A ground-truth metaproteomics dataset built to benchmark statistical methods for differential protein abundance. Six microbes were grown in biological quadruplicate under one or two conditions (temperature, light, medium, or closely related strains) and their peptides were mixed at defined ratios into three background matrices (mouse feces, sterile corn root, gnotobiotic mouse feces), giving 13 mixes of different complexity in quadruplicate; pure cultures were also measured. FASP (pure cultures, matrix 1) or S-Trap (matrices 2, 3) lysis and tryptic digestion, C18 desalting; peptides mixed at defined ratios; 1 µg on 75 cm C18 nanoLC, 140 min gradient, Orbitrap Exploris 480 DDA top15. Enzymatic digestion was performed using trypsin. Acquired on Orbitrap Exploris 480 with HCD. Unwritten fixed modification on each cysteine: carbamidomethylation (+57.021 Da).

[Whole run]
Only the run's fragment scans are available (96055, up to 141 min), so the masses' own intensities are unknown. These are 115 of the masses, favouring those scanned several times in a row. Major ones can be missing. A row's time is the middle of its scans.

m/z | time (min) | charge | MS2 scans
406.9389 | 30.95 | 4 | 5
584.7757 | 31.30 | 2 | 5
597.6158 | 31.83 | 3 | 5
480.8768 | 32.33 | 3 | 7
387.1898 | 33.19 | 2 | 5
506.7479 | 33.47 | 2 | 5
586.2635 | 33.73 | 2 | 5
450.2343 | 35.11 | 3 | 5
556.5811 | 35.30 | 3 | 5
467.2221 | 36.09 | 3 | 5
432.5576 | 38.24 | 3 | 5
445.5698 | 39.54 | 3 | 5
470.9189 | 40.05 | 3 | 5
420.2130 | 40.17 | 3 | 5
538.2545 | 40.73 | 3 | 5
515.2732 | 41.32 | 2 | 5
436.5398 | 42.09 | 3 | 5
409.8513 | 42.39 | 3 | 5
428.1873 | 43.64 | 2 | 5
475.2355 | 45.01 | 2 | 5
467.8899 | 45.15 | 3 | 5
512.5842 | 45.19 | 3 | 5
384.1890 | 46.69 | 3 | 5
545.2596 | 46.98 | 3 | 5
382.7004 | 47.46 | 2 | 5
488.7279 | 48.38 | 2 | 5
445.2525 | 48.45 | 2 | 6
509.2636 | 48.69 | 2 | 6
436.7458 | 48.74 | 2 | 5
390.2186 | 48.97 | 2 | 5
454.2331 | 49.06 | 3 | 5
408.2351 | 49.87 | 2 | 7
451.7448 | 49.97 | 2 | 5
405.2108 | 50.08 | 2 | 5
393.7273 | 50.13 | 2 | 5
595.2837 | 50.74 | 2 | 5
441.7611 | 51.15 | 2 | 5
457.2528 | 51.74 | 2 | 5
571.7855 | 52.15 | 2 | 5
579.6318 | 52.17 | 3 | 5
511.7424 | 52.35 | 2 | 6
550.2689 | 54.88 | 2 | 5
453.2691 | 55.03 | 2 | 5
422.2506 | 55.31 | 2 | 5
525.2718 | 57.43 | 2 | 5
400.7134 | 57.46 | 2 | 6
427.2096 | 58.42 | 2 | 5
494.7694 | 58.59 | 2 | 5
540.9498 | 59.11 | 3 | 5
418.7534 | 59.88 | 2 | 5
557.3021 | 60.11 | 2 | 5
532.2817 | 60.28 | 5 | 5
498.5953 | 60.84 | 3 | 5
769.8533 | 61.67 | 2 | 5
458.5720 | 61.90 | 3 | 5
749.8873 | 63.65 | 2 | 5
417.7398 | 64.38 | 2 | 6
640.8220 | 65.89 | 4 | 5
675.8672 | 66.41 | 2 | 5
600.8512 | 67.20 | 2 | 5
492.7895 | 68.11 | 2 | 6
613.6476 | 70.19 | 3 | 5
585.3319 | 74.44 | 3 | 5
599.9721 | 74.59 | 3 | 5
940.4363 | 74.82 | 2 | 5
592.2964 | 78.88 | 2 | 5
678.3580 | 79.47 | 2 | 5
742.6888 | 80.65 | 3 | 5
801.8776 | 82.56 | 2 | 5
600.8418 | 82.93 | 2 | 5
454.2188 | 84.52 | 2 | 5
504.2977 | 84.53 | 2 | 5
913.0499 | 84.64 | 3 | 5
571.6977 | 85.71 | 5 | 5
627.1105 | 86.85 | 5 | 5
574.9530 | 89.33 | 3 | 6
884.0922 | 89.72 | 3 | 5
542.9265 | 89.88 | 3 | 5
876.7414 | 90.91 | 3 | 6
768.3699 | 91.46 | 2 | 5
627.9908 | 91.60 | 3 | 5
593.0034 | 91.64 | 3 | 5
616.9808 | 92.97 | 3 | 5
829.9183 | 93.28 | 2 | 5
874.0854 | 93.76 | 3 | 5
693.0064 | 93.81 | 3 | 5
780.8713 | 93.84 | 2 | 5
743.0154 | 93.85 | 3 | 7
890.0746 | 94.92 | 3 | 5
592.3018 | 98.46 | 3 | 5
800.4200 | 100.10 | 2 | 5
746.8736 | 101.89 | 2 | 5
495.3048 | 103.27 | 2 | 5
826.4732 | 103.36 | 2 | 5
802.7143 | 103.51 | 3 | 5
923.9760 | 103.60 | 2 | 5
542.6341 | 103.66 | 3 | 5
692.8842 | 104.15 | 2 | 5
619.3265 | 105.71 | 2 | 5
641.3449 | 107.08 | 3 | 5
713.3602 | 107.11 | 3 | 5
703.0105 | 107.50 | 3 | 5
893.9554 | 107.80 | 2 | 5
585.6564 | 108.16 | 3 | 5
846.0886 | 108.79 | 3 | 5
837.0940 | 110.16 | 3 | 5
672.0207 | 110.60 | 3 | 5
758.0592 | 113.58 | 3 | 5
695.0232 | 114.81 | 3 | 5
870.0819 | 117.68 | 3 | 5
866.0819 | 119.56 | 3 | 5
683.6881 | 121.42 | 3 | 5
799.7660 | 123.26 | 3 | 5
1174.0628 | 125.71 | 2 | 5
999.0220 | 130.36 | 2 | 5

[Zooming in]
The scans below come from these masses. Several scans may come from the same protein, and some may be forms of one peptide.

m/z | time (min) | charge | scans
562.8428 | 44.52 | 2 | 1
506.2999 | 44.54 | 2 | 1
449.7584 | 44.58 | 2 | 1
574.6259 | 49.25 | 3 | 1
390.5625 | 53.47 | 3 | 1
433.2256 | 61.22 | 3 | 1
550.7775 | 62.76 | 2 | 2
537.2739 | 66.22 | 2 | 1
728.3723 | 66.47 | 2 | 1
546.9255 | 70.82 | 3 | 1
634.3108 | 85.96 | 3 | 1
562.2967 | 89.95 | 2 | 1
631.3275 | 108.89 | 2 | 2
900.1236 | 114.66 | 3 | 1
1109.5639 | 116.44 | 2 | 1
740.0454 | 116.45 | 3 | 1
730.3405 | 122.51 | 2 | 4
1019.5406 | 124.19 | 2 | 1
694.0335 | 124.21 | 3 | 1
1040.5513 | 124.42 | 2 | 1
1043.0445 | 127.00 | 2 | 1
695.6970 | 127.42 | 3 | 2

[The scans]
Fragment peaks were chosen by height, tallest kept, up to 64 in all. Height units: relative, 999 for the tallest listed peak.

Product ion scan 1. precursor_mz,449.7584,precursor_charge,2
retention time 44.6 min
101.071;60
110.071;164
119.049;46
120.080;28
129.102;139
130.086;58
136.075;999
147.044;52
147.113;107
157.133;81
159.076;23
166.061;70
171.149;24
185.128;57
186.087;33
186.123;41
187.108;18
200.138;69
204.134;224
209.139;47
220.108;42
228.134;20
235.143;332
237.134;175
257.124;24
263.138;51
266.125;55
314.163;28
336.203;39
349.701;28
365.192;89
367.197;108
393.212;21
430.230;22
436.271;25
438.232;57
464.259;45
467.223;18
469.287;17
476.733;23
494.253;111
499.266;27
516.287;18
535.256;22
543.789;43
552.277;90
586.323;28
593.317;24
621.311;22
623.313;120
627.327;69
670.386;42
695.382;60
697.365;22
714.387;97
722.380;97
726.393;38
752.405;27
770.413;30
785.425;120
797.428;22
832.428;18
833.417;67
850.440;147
Interpreted peaks: 147.11 [y1 +K], 204.13 [y2 +G], 430.23 [y4 +PE], 586.32 [y5 +R], 714.39 [y6 +Q], 785.43 [y7 +A], 393.21 [y7^2], 185.13 [b2 +LA], 469.29 [b4 +QR], 695.38 [b6 +PE], 752.41 [b7 +G], 129.10 [y1-H2O], 130.09 [y1-NH3], 186.12 [y2-H2O], 187.11 [y2-NH3], 697.37 [y6-NH3], 157.13 [a2], 101.07 [Q immonium]
Possible sequences: {"LAQRPEGK": 0.99}

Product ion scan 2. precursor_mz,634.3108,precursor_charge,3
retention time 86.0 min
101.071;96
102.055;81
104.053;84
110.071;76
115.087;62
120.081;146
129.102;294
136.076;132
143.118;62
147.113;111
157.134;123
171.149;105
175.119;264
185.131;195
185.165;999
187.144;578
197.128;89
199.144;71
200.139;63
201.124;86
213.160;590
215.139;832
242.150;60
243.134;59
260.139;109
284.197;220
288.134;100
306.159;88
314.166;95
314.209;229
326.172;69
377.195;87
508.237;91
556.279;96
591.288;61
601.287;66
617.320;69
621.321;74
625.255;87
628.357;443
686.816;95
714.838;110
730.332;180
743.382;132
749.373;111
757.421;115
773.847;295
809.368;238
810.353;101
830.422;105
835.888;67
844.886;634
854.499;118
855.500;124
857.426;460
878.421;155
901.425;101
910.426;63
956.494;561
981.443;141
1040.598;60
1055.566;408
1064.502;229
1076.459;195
Interpreted peaks: 175.12 [y1 +R], 306.16 [y2 +M], 377.20 [y3 +A], 508.24 [y4 +M], 621.32 [y5 +L], 749.37 [y6 +Q], 878.42 [y7 +E], 1064.50 [y8 +W], 601.29 [y9^2 +H], 686.82 [y12^2 +GGG], 730.33 [y13^2 +S], 773.85 [y14^2 +S], 809.37 [y15^2 +A], 844.89 [y16^2 +A], 901.43 [y17^2 +L], 213.16 [b2 +VL], 284.20 [b3 +A], 835.89 [y16-H2O^2], 185.17 [a2], 101.07 [Q immonium], 102.06 [E immonium], 104.05 [M immonium], 110.07 [H immonium]
Possible sequences: {"VLAASSGGGHWEQLMAMR": 0.99}

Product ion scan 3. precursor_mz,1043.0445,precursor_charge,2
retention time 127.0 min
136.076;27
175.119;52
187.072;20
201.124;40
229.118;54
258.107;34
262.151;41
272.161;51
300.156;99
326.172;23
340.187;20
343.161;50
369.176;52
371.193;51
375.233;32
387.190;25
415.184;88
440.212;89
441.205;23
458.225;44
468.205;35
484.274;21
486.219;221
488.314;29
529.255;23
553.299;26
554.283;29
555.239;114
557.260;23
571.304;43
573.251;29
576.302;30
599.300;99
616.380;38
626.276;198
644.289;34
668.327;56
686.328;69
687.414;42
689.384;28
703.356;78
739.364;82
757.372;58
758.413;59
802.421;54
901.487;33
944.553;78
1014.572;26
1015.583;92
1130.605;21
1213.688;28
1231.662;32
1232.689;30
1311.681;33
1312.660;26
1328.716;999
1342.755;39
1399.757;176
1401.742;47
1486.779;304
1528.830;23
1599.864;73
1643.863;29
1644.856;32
Interpreted peaks: 175.12 [y1 +R], 262.15 [y2 +S], 375.23 [y3 +L], 488.31 [y4 +L], 616.38 [y5 +Q], 687.41 [y6 +A], 944.55 [y9 +GSL], 1015.58 [y10 +A], 1130.61 [y11 +D], 1231.66 [y12 +T], 1328.72 [y13 +P], 1399.76 [y14 +A], 1486.78 [y15 +S], 1599.86 [y16 +L], 229.12 [b2 +DL], 300.16 [b3 +A], 415.18 [b4 +D], 486.22 [b5 +A], 599.30 [b6 +L], 686.33 [b7 +S], 757.37 [b8 +A], 1311.68 [y13-NH3], 468.21 [b5-H2O], 668.33 [b7-H2O], 739.36 [b8-H2O], 201.12 [a2], 272.16 [a3], 387.19 [a4], 458.23 [a5], 571.30 [a6], 187.07 [AD internal], 258.11 [ADA internal], 371.19 [LADA internal]
Possible sequences: {"DLADALSAPTDAGSLAQLLSR": 0.99}

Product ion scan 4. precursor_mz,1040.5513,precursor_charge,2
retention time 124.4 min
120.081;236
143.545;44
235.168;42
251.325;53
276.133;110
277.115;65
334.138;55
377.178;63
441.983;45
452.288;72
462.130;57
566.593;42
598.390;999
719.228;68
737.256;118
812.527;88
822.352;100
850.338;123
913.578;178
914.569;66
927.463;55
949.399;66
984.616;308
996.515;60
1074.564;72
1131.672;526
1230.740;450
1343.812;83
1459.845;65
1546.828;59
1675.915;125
Interpreted peaks: 598.39 [y6], 812.53 [y8 +TI], 913.58 [y9 +T], 984.62 [y10 +A], 1131.67 [y11 +F], 1230.74 [y12 +V], 1343.81 [y13 +I], 1675.92 [y16 +GCD], 276.13 [b3 +GAF], 737.26 [b7], 850.34 [b8 +I], 949.40 [b9 +V], 277.12 [FE internal], 334.14 [FEG internal], 452.29 [PGLLA internal], 462.13 [EGCD internal], 120.08 [F immonium]
Possible sequences: {"GAFEGCDIVFATTIPGLLAK": 0.90}

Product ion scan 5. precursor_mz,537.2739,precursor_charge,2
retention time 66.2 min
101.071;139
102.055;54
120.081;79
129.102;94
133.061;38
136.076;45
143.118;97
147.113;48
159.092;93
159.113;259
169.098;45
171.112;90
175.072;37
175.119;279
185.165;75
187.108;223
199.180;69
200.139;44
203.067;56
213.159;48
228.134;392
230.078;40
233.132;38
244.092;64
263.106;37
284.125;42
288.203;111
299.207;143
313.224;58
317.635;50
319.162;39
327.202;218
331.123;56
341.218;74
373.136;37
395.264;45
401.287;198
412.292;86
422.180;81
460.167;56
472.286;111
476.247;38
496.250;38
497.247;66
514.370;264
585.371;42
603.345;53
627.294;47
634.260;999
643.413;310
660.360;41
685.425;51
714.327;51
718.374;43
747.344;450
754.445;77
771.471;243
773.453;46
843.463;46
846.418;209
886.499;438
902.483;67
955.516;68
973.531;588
Interpreted peaks: 175.12 [y1 +R], 422.18 [y3 +CS], 634.26 [y5 +PD], 317.64 [y5^2], 747.34 [y6 +L], 846.42 [y7 +V], 228.13 [b3 +GGL], 327.20 [b4 +V], 200.14 [a3], 299.21 [a4]
Possible sequences: {"GGLVLPDCSR": 0.99}
Probable co-eluting peptide: VSDQEILIR (2+, m/z 536.80): 187.11 [b2], 288.20 [y2], 401.29 [y3], 514.37 [y4], 643.41 [y5], 771.47 [y6], 886.50 [y7], 973.53 [y8]

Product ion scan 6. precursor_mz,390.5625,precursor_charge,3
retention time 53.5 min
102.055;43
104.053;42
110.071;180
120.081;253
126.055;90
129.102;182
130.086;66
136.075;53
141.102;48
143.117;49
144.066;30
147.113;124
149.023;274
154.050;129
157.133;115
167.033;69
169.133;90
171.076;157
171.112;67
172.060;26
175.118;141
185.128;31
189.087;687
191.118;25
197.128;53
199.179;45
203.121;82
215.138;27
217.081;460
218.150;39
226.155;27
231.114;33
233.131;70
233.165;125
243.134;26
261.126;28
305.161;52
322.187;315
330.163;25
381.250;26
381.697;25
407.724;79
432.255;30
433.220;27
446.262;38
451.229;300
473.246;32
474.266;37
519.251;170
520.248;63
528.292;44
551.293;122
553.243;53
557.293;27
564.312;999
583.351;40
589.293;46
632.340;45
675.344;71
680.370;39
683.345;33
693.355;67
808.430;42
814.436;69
Interpreted peaks: 175.12 [y1 +R], 474.27 [y4 +EGL], 589.29 [y5 +D], 814.44 [y7 +PK], 407.72 [y7^2], 528.29 [y10^2 +GLA], 171.11 [b2 +LG], 143.12 [a2], 102.06 [E immonium]
Possible sequences: {"LGLAPKDEGLR with an M+1 precursor": 0.85, "another sequence or form": 0.15}

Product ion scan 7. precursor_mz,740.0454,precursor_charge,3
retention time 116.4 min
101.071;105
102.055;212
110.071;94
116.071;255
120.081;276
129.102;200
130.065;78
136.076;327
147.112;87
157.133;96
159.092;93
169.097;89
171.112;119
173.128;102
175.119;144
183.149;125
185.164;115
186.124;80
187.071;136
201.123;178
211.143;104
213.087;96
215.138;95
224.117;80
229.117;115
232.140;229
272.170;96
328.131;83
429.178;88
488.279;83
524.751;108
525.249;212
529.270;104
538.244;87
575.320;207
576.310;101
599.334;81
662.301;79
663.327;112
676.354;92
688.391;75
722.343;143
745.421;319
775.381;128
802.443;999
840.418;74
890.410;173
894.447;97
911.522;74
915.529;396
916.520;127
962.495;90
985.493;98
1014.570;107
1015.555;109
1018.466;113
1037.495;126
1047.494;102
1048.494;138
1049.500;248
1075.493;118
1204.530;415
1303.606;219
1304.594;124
Interpreted peaks: 175.12 [y1 +R], 488.28 [y4 +DVV], 575.32 [y5 +S], 688.39 [y6 +I], 745.42 [y7 +G], 802.44 [y8 +G], 915.53 [y9 +I], 662.30 [b5], 775.38 [b6 +L], 890.41 [b7 +D], 1018.47 [b8 +Q], 1075.49 [b9 +G], 1204.53 [b10 +E], 1303.61 [b11 +V], 1047.49 [a9], 101.07 [Q immonium], 102.06 [E immonium], 136.08 [Y immonium]
Possible sequences: {"YPLCQLDQGEVIGGISDVVR": 0.98}

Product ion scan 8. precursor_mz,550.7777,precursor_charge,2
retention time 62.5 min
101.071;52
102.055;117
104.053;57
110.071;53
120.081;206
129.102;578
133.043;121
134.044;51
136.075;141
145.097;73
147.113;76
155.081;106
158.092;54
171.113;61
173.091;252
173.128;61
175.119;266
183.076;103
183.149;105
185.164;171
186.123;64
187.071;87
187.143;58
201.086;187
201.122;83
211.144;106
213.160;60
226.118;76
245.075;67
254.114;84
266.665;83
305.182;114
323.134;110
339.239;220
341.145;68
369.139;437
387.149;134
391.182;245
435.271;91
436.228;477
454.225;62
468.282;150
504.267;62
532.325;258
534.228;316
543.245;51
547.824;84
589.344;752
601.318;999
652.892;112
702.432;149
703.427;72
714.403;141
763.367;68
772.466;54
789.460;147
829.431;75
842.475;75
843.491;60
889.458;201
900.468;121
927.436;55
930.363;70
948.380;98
Interpreted peaks: 134.04 [y1 +D], 391.18 [y3 +KE], 504.27 [y4 +L], 601.32 [y5 +P], 714.40 [y6 +I], 829.43 [y7 +D], 900.47 [y8 +A], 201.09 [b2 +EA], 387.15 [b4 +AD], 245.08 [y2-H2O], 183.08 [b2-H2O], 254.11 [b3-H2O], 369.14 [b4-H2O], 102.06 [a1], 173.09 [a2], 339.24 [PLK internal], 468.28 [PLKE internal]
Possible sequences: {"EAADIPLKED": 0.99}
Probable co-eluting peptide: AKDNNASCSIGPFIR (3+, m/z 550.61): 175.12 [y1], 435.27 [y3], 532.33 [y4], 589.34 [y5], 702.43 [y6], 789.46 [y7], 948.38 [b9]

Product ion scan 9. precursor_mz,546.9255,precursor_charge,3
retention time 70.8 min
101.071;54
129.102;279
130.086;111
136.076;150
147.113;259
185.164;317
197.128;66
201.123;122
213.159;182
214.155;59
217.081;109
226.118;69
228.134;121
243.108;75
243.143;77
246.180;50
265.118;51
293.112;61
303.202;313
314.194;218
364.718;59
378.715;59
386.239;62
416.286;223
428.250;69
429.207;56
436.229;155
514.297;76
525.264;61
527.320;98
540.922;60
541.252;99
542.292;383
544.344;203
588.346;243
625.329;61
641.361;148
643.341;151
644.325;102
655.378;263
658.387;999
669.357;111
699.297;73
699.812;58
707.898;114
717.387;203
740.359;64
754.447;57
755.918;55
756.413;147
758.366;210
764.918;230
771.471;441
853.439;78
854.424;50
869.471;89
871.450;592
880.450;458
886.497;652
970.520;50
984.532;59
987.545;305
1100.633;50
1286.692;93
Interpreted peaks: no ion series assigned
Possible sequences: no reliable match

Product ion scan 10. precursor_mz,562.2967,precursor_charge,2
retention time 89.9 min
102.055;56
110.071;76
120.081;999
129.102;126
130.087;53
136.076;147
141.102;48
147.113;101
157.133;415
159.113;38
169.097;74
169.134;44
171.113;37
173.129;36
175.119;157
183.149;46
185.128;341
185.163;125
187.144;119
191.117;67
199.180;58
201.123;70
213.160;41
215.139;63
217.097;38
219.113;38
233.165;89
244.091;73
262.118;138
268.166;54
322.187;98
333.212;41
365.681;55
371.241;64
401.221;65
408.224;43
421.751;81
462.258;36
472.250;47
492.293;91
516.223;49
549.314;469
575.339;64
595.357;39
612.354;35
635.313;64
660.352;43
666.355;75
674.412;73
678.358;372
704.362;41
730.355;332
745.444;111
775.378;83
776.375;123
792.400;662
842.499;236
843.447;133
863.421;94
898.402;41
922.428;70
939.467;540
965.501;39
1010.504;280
Interpreted peaks: 175.12 [y1 +R], 322.19 [y2 +F], 492.29 [y4 +GI], 549.31 [y5 +G], 678.36 [y6 +E], 792.40 [y7 +N], 939.47 [y8 +F], 1010.50 [y9 +A], 185.13 [b2 +LA], 660.35 [y6-H2O], 775.38 [y7-NH3], 157.13 [a2], 171.11 [GI internal], 191.12 [AF-CO internal], 219.11 [AF internal], 244.09 [NE internal], 262.12 [FN internal], 102.06 [E immonium], 120.08 [F immonium]
Possible sequences: {"LAFNEGGIFR": 0.99}
Probable co-eluting peptide: TIRPM[+15.9949]DLPAVIESVK (3+, m/z 562.32): 147.11 [y1], 215.14 [b2], 333.21 [y3], 371.24 [b3], 462.26 [y4], 575.34 [y5], 674.41 [y6], 730.36 [b6], 745.44 [y7], 842.50 [y8]

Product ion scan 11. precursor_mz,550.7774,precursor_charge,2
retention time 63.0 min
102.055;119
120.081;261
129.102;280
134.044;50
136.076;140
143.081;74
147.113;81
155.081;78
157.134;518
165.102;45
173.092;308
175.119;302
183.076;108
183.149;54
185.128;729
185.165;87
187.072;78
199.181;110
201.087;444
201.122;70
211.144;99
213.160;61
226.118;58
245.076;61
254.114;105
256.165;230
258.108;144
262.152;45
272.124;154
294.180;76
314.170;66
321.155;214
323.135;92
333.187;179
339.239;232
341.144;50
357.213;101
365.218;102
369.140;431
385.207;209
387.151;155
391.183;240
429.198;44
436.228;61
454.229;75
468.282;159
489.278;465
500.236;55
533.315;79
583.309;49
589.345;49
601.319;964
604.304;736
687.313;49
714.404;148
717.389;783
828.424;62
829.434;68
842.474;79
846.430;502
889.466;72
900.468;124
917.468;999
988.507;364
Same precursor as scan 8 and at about the same time. Recurring here: scan 8's b2, b4, y1, y3, y5, y6, y7 and y8.
Interpreted peaks: 134.04 [y1 +D], 391.18 [y3 +KE], 601.32 [y5 +PL], 714.40 [y6 +I], 829.43 [y7 +D], 900.47 [y8 +A], 201.09 [b2 +EA], 272.12 [b3 +A], 387.15 [b4 +D], 500.24 [b5 +I], 245.08 [y2-H2O], 583.31 [y5-H2O], 183.08 [b2-H2O], 254.11 [b3-H2O], 369.14 [b4-H2O], 102.06 [a1], 173.09 [a2], 258.11 [AAD internal], 339.24 [PLK internal], 468.28 [PLKE internal]
Possible sequences: {"EAADIPLKED": 0.99}

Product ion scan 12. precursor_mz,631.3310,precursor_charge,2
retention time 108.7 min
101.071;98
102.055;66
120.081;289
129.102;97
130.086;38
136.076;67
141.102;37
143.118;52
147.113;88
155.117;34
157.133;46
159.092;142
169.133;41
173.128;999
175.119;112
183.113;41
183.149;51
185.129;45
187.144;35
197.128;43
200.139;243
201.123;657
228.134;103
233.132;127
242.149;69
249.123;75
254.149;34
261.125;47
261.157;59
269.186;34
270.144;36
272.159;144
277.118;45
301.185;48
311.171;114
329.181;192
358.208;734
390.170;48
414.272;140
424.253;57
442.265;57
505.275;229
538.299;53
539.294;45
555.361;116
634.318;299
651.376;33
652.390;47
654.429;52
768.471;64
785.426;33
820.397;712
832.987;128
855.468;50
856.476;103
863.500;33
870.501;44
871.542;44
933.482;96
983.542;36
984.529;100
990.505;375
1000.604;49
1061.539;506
Interpreted peaks: 147.11 [y1 +K], 261.16 [y3 +GG], 358.21 [y4 +P], 505.28 [y5 +F], 634.32 [y6 +E], 820.40 [y7 +W], 933.48 [y8 +L], 990.51 [y9 +G], 1061.54 [y10 +A], 201.12 [b2 +SL], 272.16 [b3 +A], 329.18 [b4 +G], 442.27 [b5 +L], 129.10 [y1-H2O], 130.09 [y1-NH3], 183.11 [b2-H2O], 254.15 [b3-H2O], 311.17 [b4-H2O], 424.25 [b5-H2O], 173.13 [a2], 301.19 [a4], 414.27 [a5], 157.13 [LA-CO internal], 185.13 [LA internal], 242.15 [LAG internal], 249.12 [EF-CO internal], 277.12 [EF internal], 102.06 [E immonium], 120.08 [F immonium], 159.09 [W immonium]
Possible sequences: {"SLAGLWEFPGGK": 0.99}

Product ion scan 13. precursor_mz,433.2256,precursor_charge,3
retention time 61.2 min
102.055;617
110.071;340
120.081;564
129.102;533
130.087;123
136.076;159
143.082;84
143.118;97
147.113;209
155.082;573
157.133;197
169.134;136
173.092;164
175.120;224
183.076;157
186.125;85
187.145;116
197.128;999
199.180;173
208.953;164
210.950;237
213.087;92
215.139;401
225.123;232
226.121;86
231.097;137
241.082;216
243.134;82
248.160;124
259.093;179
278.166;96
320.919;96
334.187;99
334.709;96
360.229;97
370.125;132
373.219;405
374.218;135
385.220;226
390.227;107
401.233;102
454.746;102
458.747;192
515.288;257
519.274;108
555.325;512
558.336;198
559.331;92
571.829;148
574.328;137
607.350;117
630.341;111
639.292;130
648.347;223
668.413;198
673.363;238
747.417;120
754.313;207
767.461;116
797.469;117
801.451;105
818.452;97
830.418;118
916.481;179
Interpreted peaks: 147.11 [y1 +K], 248.16 [y2 +T], 385.22 [y3 +H], 555.33 [y5 +GI], 278.17 [y5^2], 668.41 [y6 +L], 334.71 [y6^2], 243.13 [b2 +EL], 129.10 [y1-H2O], 130.09 [y1-NH3], 390.23 [y7-H2O^2], 454.75 [y8-H2O^2], 225.12 [b2-H2O], 102.06 [a1], 215.14 [a2], 110.07 [H immonium]
Possible sequences: {"ELEEELGIHTK": 0.99}
Probable co-eluting peptide: EAPVHLSNVAIIDKDGKPTR (5+, m/z 432.84): 175.12 [y1], 373.22 [y3], 558.34 [y5], 673.36 [y6], 916.48 [y8]

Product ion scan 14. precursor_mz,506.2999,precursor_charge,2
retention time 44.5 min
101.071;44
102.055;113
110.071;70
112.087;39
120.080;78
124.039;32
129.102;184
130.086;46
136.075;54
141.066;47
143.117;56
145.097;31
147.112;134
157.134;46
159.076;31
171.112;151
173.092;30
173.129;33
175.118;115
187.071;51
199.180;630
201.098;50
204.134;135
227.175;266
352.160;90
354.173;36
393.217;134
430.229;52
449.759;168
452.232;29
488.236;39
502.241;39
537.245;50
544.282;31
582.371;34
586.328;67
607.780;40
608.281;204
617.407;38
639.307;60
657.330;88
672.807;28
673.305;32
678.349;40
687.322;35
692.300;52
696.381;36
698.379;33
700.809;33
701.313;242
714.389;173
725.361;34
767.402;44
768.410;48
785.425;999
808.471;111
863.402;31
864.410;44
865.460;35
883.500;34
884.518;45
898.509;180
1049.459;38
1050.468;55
Relative to scan 1, this peptide measures about 113.08 Da heavier. Shared peaks include scan 1's y1, y2, y4, y5, y6, y7 and y7^2. Moved by the same mass: that scan's b4 to 582.37 (b5 here), b6 to 808.47 (b7 here).
Interpreted peaks: 147.11 [y1 +K], 204.13 [y2 +G], 430.23 [y4 +PE], 586.33 [y5 +R], 714.39 [y6 +Q], 785.43 [y7 +A], 393.22 [y7^2], 898.51 [y8 +L], 449.76 [y8^2], 227.18 [b2 +LL], 582.37 [b5 +AQR], 808.47 [b7 +PE], 129.10 [y1-H2O], 130.09 [y1-NH3], 696.38 [y6-H2O], 199.18 [a2], 159.08 [EG-CO internal], 187.07 [EG internal], 101.07 [Q immonium], 102.06 [E immonium], 112.09 [R-NH3 immonium]
Possible sequences: {"LLAQRPEGK": 0.99}

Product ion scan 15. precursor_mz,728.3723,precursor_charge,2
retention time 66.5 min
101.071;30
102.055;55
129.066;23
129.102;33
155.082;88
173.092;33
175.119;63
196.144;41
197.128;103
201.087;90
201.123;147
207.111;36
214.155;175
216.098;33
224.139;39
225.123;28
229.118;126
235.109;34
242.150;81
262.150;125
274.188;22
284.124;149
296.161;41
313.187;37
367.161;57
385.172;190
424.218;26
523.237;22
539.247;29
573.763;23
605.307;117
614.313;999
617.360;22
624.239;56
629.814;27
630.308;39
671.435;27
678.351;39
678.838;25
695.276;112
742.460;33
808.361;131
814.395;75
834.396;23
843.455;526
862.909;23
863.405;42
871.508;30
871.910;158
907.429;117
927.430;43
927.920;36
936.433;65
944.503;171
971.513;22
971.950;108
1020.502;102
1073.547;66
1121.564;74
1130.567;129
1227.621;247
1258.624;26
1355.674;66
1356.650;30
Interpreted peaks: 175.12 [y1 +R], 274.19 [y2 +V], 617.36 [y5 +ETL], 843.46 [y7 +PE], 944.50 [y8 +T], 1073.55 [y9 +E], 1130.57 [y10 +G], 1227.62 [y11 +P], 614.31 [y11^2], 1356.65 [y12 +E], 678.84 [y12^2], 229.12 [b2 +VE], 605.31 [y11-H2O^2], 201.12 [a2], 155.08 [PG internal], 284.12 [EPG internal], 385.17 [PGET internal], 102.06 [E immonium]
Possible sequences: {"VEPGETPEETLVR": 0.99}

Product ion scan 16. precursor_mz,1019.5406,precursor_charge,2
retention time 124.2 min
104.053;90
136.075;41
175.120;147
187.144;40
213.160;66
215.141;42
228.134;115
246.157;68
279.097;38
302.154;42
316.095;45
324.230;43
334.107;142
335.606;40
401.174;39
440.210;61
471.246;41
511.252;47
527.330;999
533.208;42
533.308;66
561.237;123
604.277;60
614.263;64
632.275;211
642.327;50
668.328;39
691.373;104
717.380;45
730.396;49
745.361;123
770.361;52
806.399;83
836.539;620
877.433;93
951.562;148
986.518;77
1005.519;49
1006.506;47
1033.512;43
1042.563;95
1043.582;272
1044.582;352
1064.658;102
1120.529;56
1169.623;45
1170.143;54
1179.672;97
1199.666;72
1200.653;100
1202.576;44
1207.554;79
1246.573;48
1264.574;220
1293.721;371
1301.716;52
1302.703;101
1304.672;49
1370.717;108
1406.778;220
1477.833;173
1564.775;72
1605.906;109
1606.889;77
Interpreted peaks: 175.12 [y1 +R], 246.16 [y2 +A], 527.33 [y5 +PAL], 836.54 [y8 +PLV], 951.56 [y9 +D], 1064.66 [y10 +L], 1179.67 [y11 +D], 1293.72 [y12 +N], 1406.78 [y13 +I], 1477.83 [y14 +A], 1605.91 [y16 +GA], 334.11 [b3 +SDM], 561.24 [b6 +VGA], 632.28 [b7 +A], 745.36 [b8 +I], 316.10 [b3-H2O], 614.26 [b7-H2O], 604.28 [a7], 213.16 [LV internal], 104.05 [M immonium]
Possible sequences: {"SDMVGAAINDLDPLVPALAR": 0.99}
Probable co-eluting peptide: GAVFADAGTLFGNDVELLGSDQADGTSASLR (3+, m/z 1018.83): 228.13 [b3], 533.31 [y5], 691.37 [y7], 806.40 [y8], 1120.53 [y11], 1207.55 [y12], 1264.57 [y13]

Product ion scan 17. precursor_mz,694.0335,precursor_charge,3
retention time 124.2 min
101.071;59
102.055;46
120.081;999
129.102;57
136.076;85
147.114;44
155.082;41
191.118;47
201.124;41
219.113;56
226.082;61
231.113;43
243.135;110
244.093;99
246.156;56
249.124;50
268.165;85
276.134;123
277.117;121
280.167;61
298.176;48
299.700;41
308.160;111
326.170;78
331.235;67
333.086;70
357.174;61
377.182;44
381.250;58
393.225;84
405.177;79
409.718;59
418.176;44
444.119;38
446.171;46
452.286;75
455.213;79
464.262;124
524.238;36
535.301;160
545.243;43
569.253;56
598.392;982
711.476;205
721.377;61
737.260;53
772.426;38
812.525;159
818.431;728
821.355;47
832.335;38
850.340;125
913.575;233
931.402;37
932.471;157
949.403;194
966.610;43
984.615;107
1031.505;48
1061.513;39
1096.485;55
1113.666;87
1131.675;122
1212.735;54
The same neutral mass as scan 4, in a different charge state and at about the same time. The peaks in common include scan 4's b7, b8, b9, y6, y8, y9, y10 and y11.
Interpreted peaks: 147.11 [y1 +K], 331.24 [y3 +LA], 598.39 [y6 +PGL], 299.70 [y6^2], 711.48 [y7 +I], 812.53 [y8 +T], 913.58 [y9 +T], 984.62 [y10 +A], 1131.68 [y11 +F], 276.13 [b3 +GAF], 405.18 [b4 +E], 737.26 [b7 +GCD], 850.34 [b8 +I], 949.40 [b9 +V], 1096.49 [b10 +F], 129.10 [y1-H2O], 201.12 [y2-NH3], 966.61 [y10-H2O], 1113.67 [y11-H2O], 1212.74 [y12-H2O], 832.34 [b8-H2O], 931.40 [b9-H2O], 101.07 [a2], 377.18 [a4], 155.08 [PG internal], 191.12 [AF-CO internal], 219.11 [AF internal], 249.12 [FE-CO internal], 268.17 [IPG internal], 277.12 [FE internal], 333.09 [GCD internal], 381.25 [IPGL internal], 446.17 [GCDI internal], 452.29 [PGLLA internal], 102.06 [E immonium], 120.08 [F immonium]
Possible sequences: {"GAFEGCDIVFATTIPGLLAK": 0.99}

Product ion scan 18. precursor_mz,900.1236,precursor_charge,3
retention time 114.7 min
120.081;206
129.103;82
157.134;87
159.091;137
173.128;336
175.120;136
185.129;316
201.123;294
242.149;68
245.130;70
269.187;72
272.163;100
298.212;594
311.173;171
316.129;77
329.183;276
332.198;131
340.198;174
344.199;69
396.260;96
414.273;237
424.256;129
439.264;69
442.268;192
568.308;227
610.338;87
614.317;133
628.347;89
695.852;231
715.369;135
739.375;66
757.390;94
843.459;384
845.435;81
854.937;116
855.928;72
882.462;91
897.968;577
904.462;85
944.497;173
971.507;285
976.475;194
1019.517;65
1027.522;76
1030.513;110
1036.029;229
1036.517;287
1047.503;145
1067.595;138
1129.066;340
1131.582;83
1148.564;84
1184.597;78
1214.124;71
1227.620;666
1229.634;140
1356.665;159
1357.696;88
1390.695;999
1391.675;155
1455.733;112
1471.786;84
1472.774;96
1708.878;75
Relative to scan 15, this peptide measures about 1242.62 Da heavier. Shared peaks include scan 15's y1, y7, y8, y11, y11^2 and y12.
Interpreted peaks: 175.12 [y1 +R], 843.46 [y7], 944.50 [y8 +T], 1227.62 [y11 +PGE], 614.32 [y11^2], 1356.67 [y12 +E], 1455.73 [y13 +V], 897.97 [y17^2], 971.51 [y18^2 +F], 1036.03 [y19^2 +E], 1129.07 [y20^2 +W], 1214.12 [y22^2 +GL], 201.12 [b2 +SL], 272.16 [b3 +A], 329.18 [b4 +G], 442.27 [b5 +L], 628.35 [b6 +W], 757.39 [b7 +E], 904.46 [b8 +F], 1471.79 [b14], 1027.52 [y19-NH3^2], 311.17 [b4-H2O], 424.26 [b5-H2O], 610.34 [b6-H2O], 739.38 [b7-H2O], 173.13 [a2], 414.27 [a5], 157.13 [LA-CO internal], 185.13 [LA internal], 242.15 [LAG internal], 245.13 [FP internal], 316.13 [WE internal], 340.20 [PGGK internal], 568.31 [PGGKVE internal], 120.08 [F immonium], 159.09 [W immonium]
Possible sequences: {"SLAGLWEFPGGKVEPGETPEETLVR": 0.99}

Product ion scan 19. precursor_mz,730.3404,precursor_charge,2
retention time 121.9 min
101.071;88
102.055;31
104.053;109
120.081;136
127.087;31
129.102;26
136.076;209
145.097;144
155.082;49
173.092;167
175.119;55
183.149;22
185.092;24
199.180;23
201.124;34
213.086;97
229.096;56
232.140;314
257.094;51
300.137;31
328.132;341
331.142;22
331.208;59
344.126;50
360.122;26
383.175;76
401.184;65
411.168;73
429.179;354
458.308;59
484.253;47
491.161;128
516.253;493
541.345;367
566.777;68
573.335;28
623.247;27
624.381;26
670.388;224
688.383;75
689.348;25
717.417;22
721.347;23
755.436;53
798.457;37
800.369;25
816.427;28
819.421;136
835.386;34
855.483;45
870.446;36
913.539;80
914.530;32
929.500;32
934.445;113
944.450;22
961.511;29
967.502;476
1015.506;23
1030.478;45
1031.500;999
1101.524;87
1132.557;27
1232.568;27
Interpreted peaks: no ion series assigned
Possible sequences: no reliable match

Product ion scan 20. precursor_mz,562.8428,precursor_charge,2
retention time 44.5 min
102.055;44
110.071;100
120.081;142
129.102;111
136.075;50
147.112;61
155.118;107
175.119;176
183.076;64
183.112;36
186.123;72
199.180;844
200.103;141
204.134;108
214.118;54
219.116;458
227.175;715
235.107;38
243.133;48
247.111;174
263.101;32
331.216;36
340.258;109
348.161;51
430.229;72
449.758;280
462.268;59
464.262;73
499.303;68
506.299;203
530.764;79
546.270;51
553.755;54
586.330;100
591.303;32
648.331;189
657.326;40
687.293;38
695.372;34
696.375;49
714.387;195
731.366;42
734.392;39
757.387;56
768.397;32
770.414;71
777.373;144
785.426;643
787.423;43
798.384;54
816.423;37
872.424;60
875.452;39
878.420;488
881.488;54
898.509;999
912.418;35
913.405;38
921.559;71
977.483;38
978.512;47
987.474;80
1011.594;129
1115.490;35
Relative to scan 14, the neutral mass is about 113.09 Da heavier. Recurring here: that scan's y1, y2, y4, y5, y6, y7, y8 and y8^2. Moved by the same mass: scan 14's b7 to 921.56 (b8 here).
Interpreted peaks: 147.11 [y1 +K], 204.13 [y2 +G], 430.23 [y4 +PE], 586.33 [y5 +R], 714.39 [y6 +Q], 785.43 [y7 +A], 898.51 [y8 +L], 449.76 [y8^2], 1011.59 [y9 +L], 506.30 [y9^2], 227.18 [b2 +IL], 340.26 [b3 +L], 921.56 [b8], 129.10 [y1-H2O], 186.12 [y2-H2O], 696.38 [y6-H2O], 768.40 [y7-NH3], 881.49 [y8-NH3], 199.18 [a2], 200.10 [AQ internal], 102.06 [E immonium]
Possible sequences: {"ILLAQRPEGK": 0.99}
Probable co-eluting peptide: M[+15.9949]VTEGESSLR (2+, m/z 562.77): 175.12 [y1], 247.11 [b2], 348.16 [b3], 462.27 [y4], 648.33 [y6], 777.37 [y7], 878.42 [y8], 977.48 [y9]

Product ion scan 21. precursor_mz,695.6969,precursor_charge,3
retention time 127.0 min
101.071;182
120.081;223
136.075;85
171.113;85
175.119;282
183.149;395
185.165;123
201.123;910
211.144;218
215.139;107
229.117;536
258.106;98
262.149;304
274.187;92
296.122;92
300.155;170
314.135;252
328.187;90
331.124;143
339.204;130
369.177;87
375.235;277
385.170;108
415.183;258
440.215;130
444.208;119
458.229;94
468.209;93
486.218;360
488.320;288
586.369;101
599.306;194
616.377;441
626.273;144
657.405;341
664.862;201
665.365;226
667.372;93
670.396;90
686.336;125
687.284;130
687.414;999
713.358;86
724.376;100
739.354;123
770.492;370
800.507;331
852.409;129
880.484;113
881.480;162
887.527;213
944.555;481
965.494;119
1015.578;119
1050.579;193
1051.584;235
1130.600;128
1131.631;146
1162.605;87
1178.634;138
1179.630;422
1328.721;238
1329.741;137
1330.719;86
The same neutral mass as scan 3, at another charge and at about the same time. Shared peaks include scan 3's y3, y4, y5, y6, y9, y10, y11 and y13.
Interpreted peaks: 175.12 [y1 +R], 262.15 [y2 +S], 375.24 [y3 +L], 488.32 [y4 +L], 616.38 [y5 +Q], 687.41 [y6 +A], 800.51 [y7 +L], 887.53 [y8 +S], 944.56 [y9 +G], 1015.58 [y10 +A], 1130.60 [y11 +D], 1328.72 [y13 +PT], 664.86 [y13^2], 229.12 [b2 +DL], 300.16 [b3 +A], 415.18 [b4 +D], 486.22 [b5 +A], 599.31 [b6 +L], 686.34 [b7 +S], 670.40 [y6-NH3], 468.21 [b5-H2O], 739.35 [b8-H2O], 201.12 [a2], 258.11 [ADA internal], 296.12 [PTD-H2O internal], 314.14 [PTD internal], 331.12 [DAGS internal], 385.17 [APTD internal], 101.07 [Q immonium], 665.37 [y13^2 iso1]
Possible sequences: {"DLADALSAPTDAGSLAQLLSR": 0.99}

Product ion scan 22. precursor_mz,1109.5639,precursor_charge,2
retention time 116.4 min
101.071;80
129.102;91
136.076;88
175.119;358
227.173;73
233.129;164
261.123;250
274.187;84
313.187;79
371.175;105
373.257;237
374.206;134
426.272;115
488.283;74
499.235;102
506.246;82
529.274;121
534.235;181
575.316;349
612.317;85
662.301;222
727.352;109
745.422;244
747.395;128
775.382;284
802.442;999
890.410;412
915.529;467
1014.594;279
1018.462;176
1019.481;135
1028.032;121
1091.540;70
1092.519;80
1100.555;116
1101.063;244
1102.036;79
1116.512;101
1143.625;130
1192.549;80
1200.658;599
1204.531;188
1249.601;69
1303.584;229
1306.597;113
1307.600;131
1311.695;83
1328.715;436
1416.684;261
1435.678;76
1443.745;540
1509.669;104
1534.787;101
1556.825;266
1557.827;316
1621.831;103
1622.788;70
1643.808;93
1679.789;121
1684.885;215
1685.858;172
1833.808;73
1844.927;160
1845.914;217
The same neutral mass as scan 7, in a different charge state and at about the same time. The peaks in common include scan 7's b8, b10, y1, y4, y5, y7, y8 and y9.
Interpreted peaks: 175.12 [y1 +R], 274.19 [y2 +V], 373.26 [y3 +V], 488.28 [y4 +D], 575.32 [y5 +S], 745.42 [y7 +GI], 802.44 [y8 +G], 915.53 [y9 +I], 1014.59 [y10 +V], 1143.63 [y11 +E], 1200.66 [y12 +G], 1328.72 [y13 +Q], 1443.75 [y14 +D], 1556.83 [y15 +L], 1684.89 [y16 +Q], 1844.93 [y17 +C], 1028.03 [y19^2 +PL], 261.12 [b2 +YP], 374.21 [b3 +L], 534.24 [b4 +C], 662.30 [b5 +Q], 775.38 [b6 +L], 890.41 [b7 +D], 1018.46 [b8 +Q], 1204.53 [b10 +GE], 1416.68 [b12 +VI], 1643.81 [b15 +GGI], 1311.70 [y13-NH3], 233.13 [a2], 506.25 [a4], 1100.56 [precursor-H2O^2], 371.18 [PLC internal], 499.24 [PLCQ internal], 612.32 [PLCQL internal], 101.07 [Q immonium], 136.08 [Y immonium], 1101.06 [precursor-H2O^2 iso1], 1557.83 [y15 iso1]
Possible sequences: {"YPLCQLDQGEVIGGISDVVR": 0.99}

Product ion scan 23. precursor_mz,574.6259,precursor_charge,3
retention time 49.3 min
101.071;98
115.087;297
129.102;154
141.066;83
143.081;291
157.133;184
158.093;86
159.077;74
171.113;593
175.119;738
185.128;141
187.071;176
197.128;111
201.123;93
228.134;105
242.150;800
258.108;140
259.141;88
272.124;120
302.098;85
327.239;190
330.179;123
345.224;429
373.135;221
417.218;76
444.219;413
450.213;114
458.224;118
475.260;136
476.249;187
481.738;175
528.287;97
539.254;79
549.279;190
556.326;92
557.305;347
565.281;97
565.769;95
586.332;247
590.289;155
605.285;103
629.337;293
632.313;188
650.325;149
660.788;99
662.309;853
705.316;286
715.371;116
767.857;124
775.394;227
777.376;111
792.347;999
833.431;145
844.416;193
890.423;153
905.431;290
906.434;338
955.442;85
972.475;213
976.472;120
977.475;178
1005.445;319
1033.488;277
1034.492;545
Interpreted peaks: 175.12 [y1 +R], 586.33 [y5], 715.37 [y6 +E], 844.42 [y7 +E], 972.48 [y8 +Q], 450.21 [b5], 549.28 [b6 +V], 650.33 [b7 +T], 158.09 [y1-NH3], 955.44 [y8-NH3], 632.31 [b7-H2O], 101.07 [Q immonium]
Possible sequences: {"HASGPVTVQEEPNSIR with an M+1 precursor": 0.99}

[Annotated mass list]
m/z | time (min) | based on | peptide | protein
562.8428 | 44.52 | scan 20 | ILLAQRPEGK | 8-oxo-dGTP diphosphatase (Q1MBA1)
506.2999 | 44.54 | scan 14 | LLAQRPEGK | 8-oxo-dGTP diphosphatase (Q1MBA1)
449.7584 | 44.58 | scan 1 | LAQRPEGK | 8-oxo-dGTP diphosphatase (Q1MBA1)
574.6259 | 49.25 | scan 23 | HASGPVTVQEEPNSIR with an M+1 precursor | DNA binding protein (Q1M3A2)
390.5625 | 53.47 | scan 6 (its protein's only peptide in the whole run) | LGLAPKDEGLR with an M+1 precursor | Glutathione S-transferase (Q1M681) (rests on one peptide)
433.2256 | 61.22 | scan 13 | ELEEELGIHTK | 8-oxo-dGTP diphosphatase (Q1MBA1)
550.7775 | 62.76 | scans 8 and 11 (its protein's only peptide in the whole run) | EAADIPLKED | fixQ1 (rests on one peptide)
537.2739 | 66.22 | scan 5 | GGLVLPDCSR | pssD
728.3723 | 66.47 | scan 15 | VEPGETPEETLVR | 8-oxo-dGTP diphosphatase (Q1MBA1)
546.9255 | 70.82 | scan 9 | unknown | -
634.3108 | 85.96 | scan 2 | VLAASSGGGHWEQLMAMR | pssD
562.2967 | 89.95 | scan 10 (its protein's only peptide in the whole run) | LAFNEGGIFR | Glutathione S-transferase (Q1M681) (rests on one peptide)
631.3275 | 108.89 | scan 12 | SLAGLWEFPGGK | 8-oxo-dGTP diphosphatase (Q1MBA1)
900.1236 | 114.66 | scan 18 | SLAGLWEFPGGKVEPGETPEETLVR | 8-oxo-dGTP diphosphatase (Q1MBA1)
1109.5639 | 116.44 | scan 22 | YPLCQLDQGEVIGGISDVVR | DNA binding protein (Q1M3A2)
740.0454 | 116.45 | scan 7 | YPLCQLDQGEVIGGISDVVR | DNA binding protein (Q1M3A2)
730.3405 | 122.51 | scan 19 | unknown | -
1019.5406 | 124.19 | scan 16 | SDMVGAAINDLDPLVPALAR | DNA binding protein (Q1M3A2)
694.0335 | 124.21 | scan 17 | GAFEGCDIVFATTIPGLLAK | pssD
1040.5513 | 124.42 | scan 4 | GAFEGCDIVFATTIPGLLAK | pssD
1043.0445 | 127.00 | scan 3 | DLADALSAPTDAGSLAQLLSR | DNA binding protein (Q1M3A2)
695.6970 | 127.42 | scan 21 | DLADALSAPTDAGSLAQLLSR | DNA binding protein (Q1M3A2)

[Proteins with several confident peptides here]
- Scans 1, 12, 13, 14, 15, 18 and 20: 7 peptides of 8-oxo-dGTP diphosphatase (RL4294, Q1MBA1, Rhizobium johnstonii). These scans cover residues 23-68 of its 137 residues.
- Scans 2, 4, 5 and 17: 3 peptides of Polysaccharide biosynthesis protein (pssD, Q1MD35, Rhizobium johnstonii). These scans cover residues 8-45 and 50-59 of its 152 residues.
- Scans 3, 7, 16, 21, 22 and 23: 4 peptides of DNA binding protein (pRL120715, Q1M3A2, Rhizobium johnstonii). These scans cover residues 4-19, 41-81 and 133-152 of its 203 residues.
- Scans 6 and 10: 2 peptides of Glutathione S-transferase (pRL110307, Q1M681, Rhizobium johnstonii). These scans cover residues 83-93 and 223-232 of its 241 residues.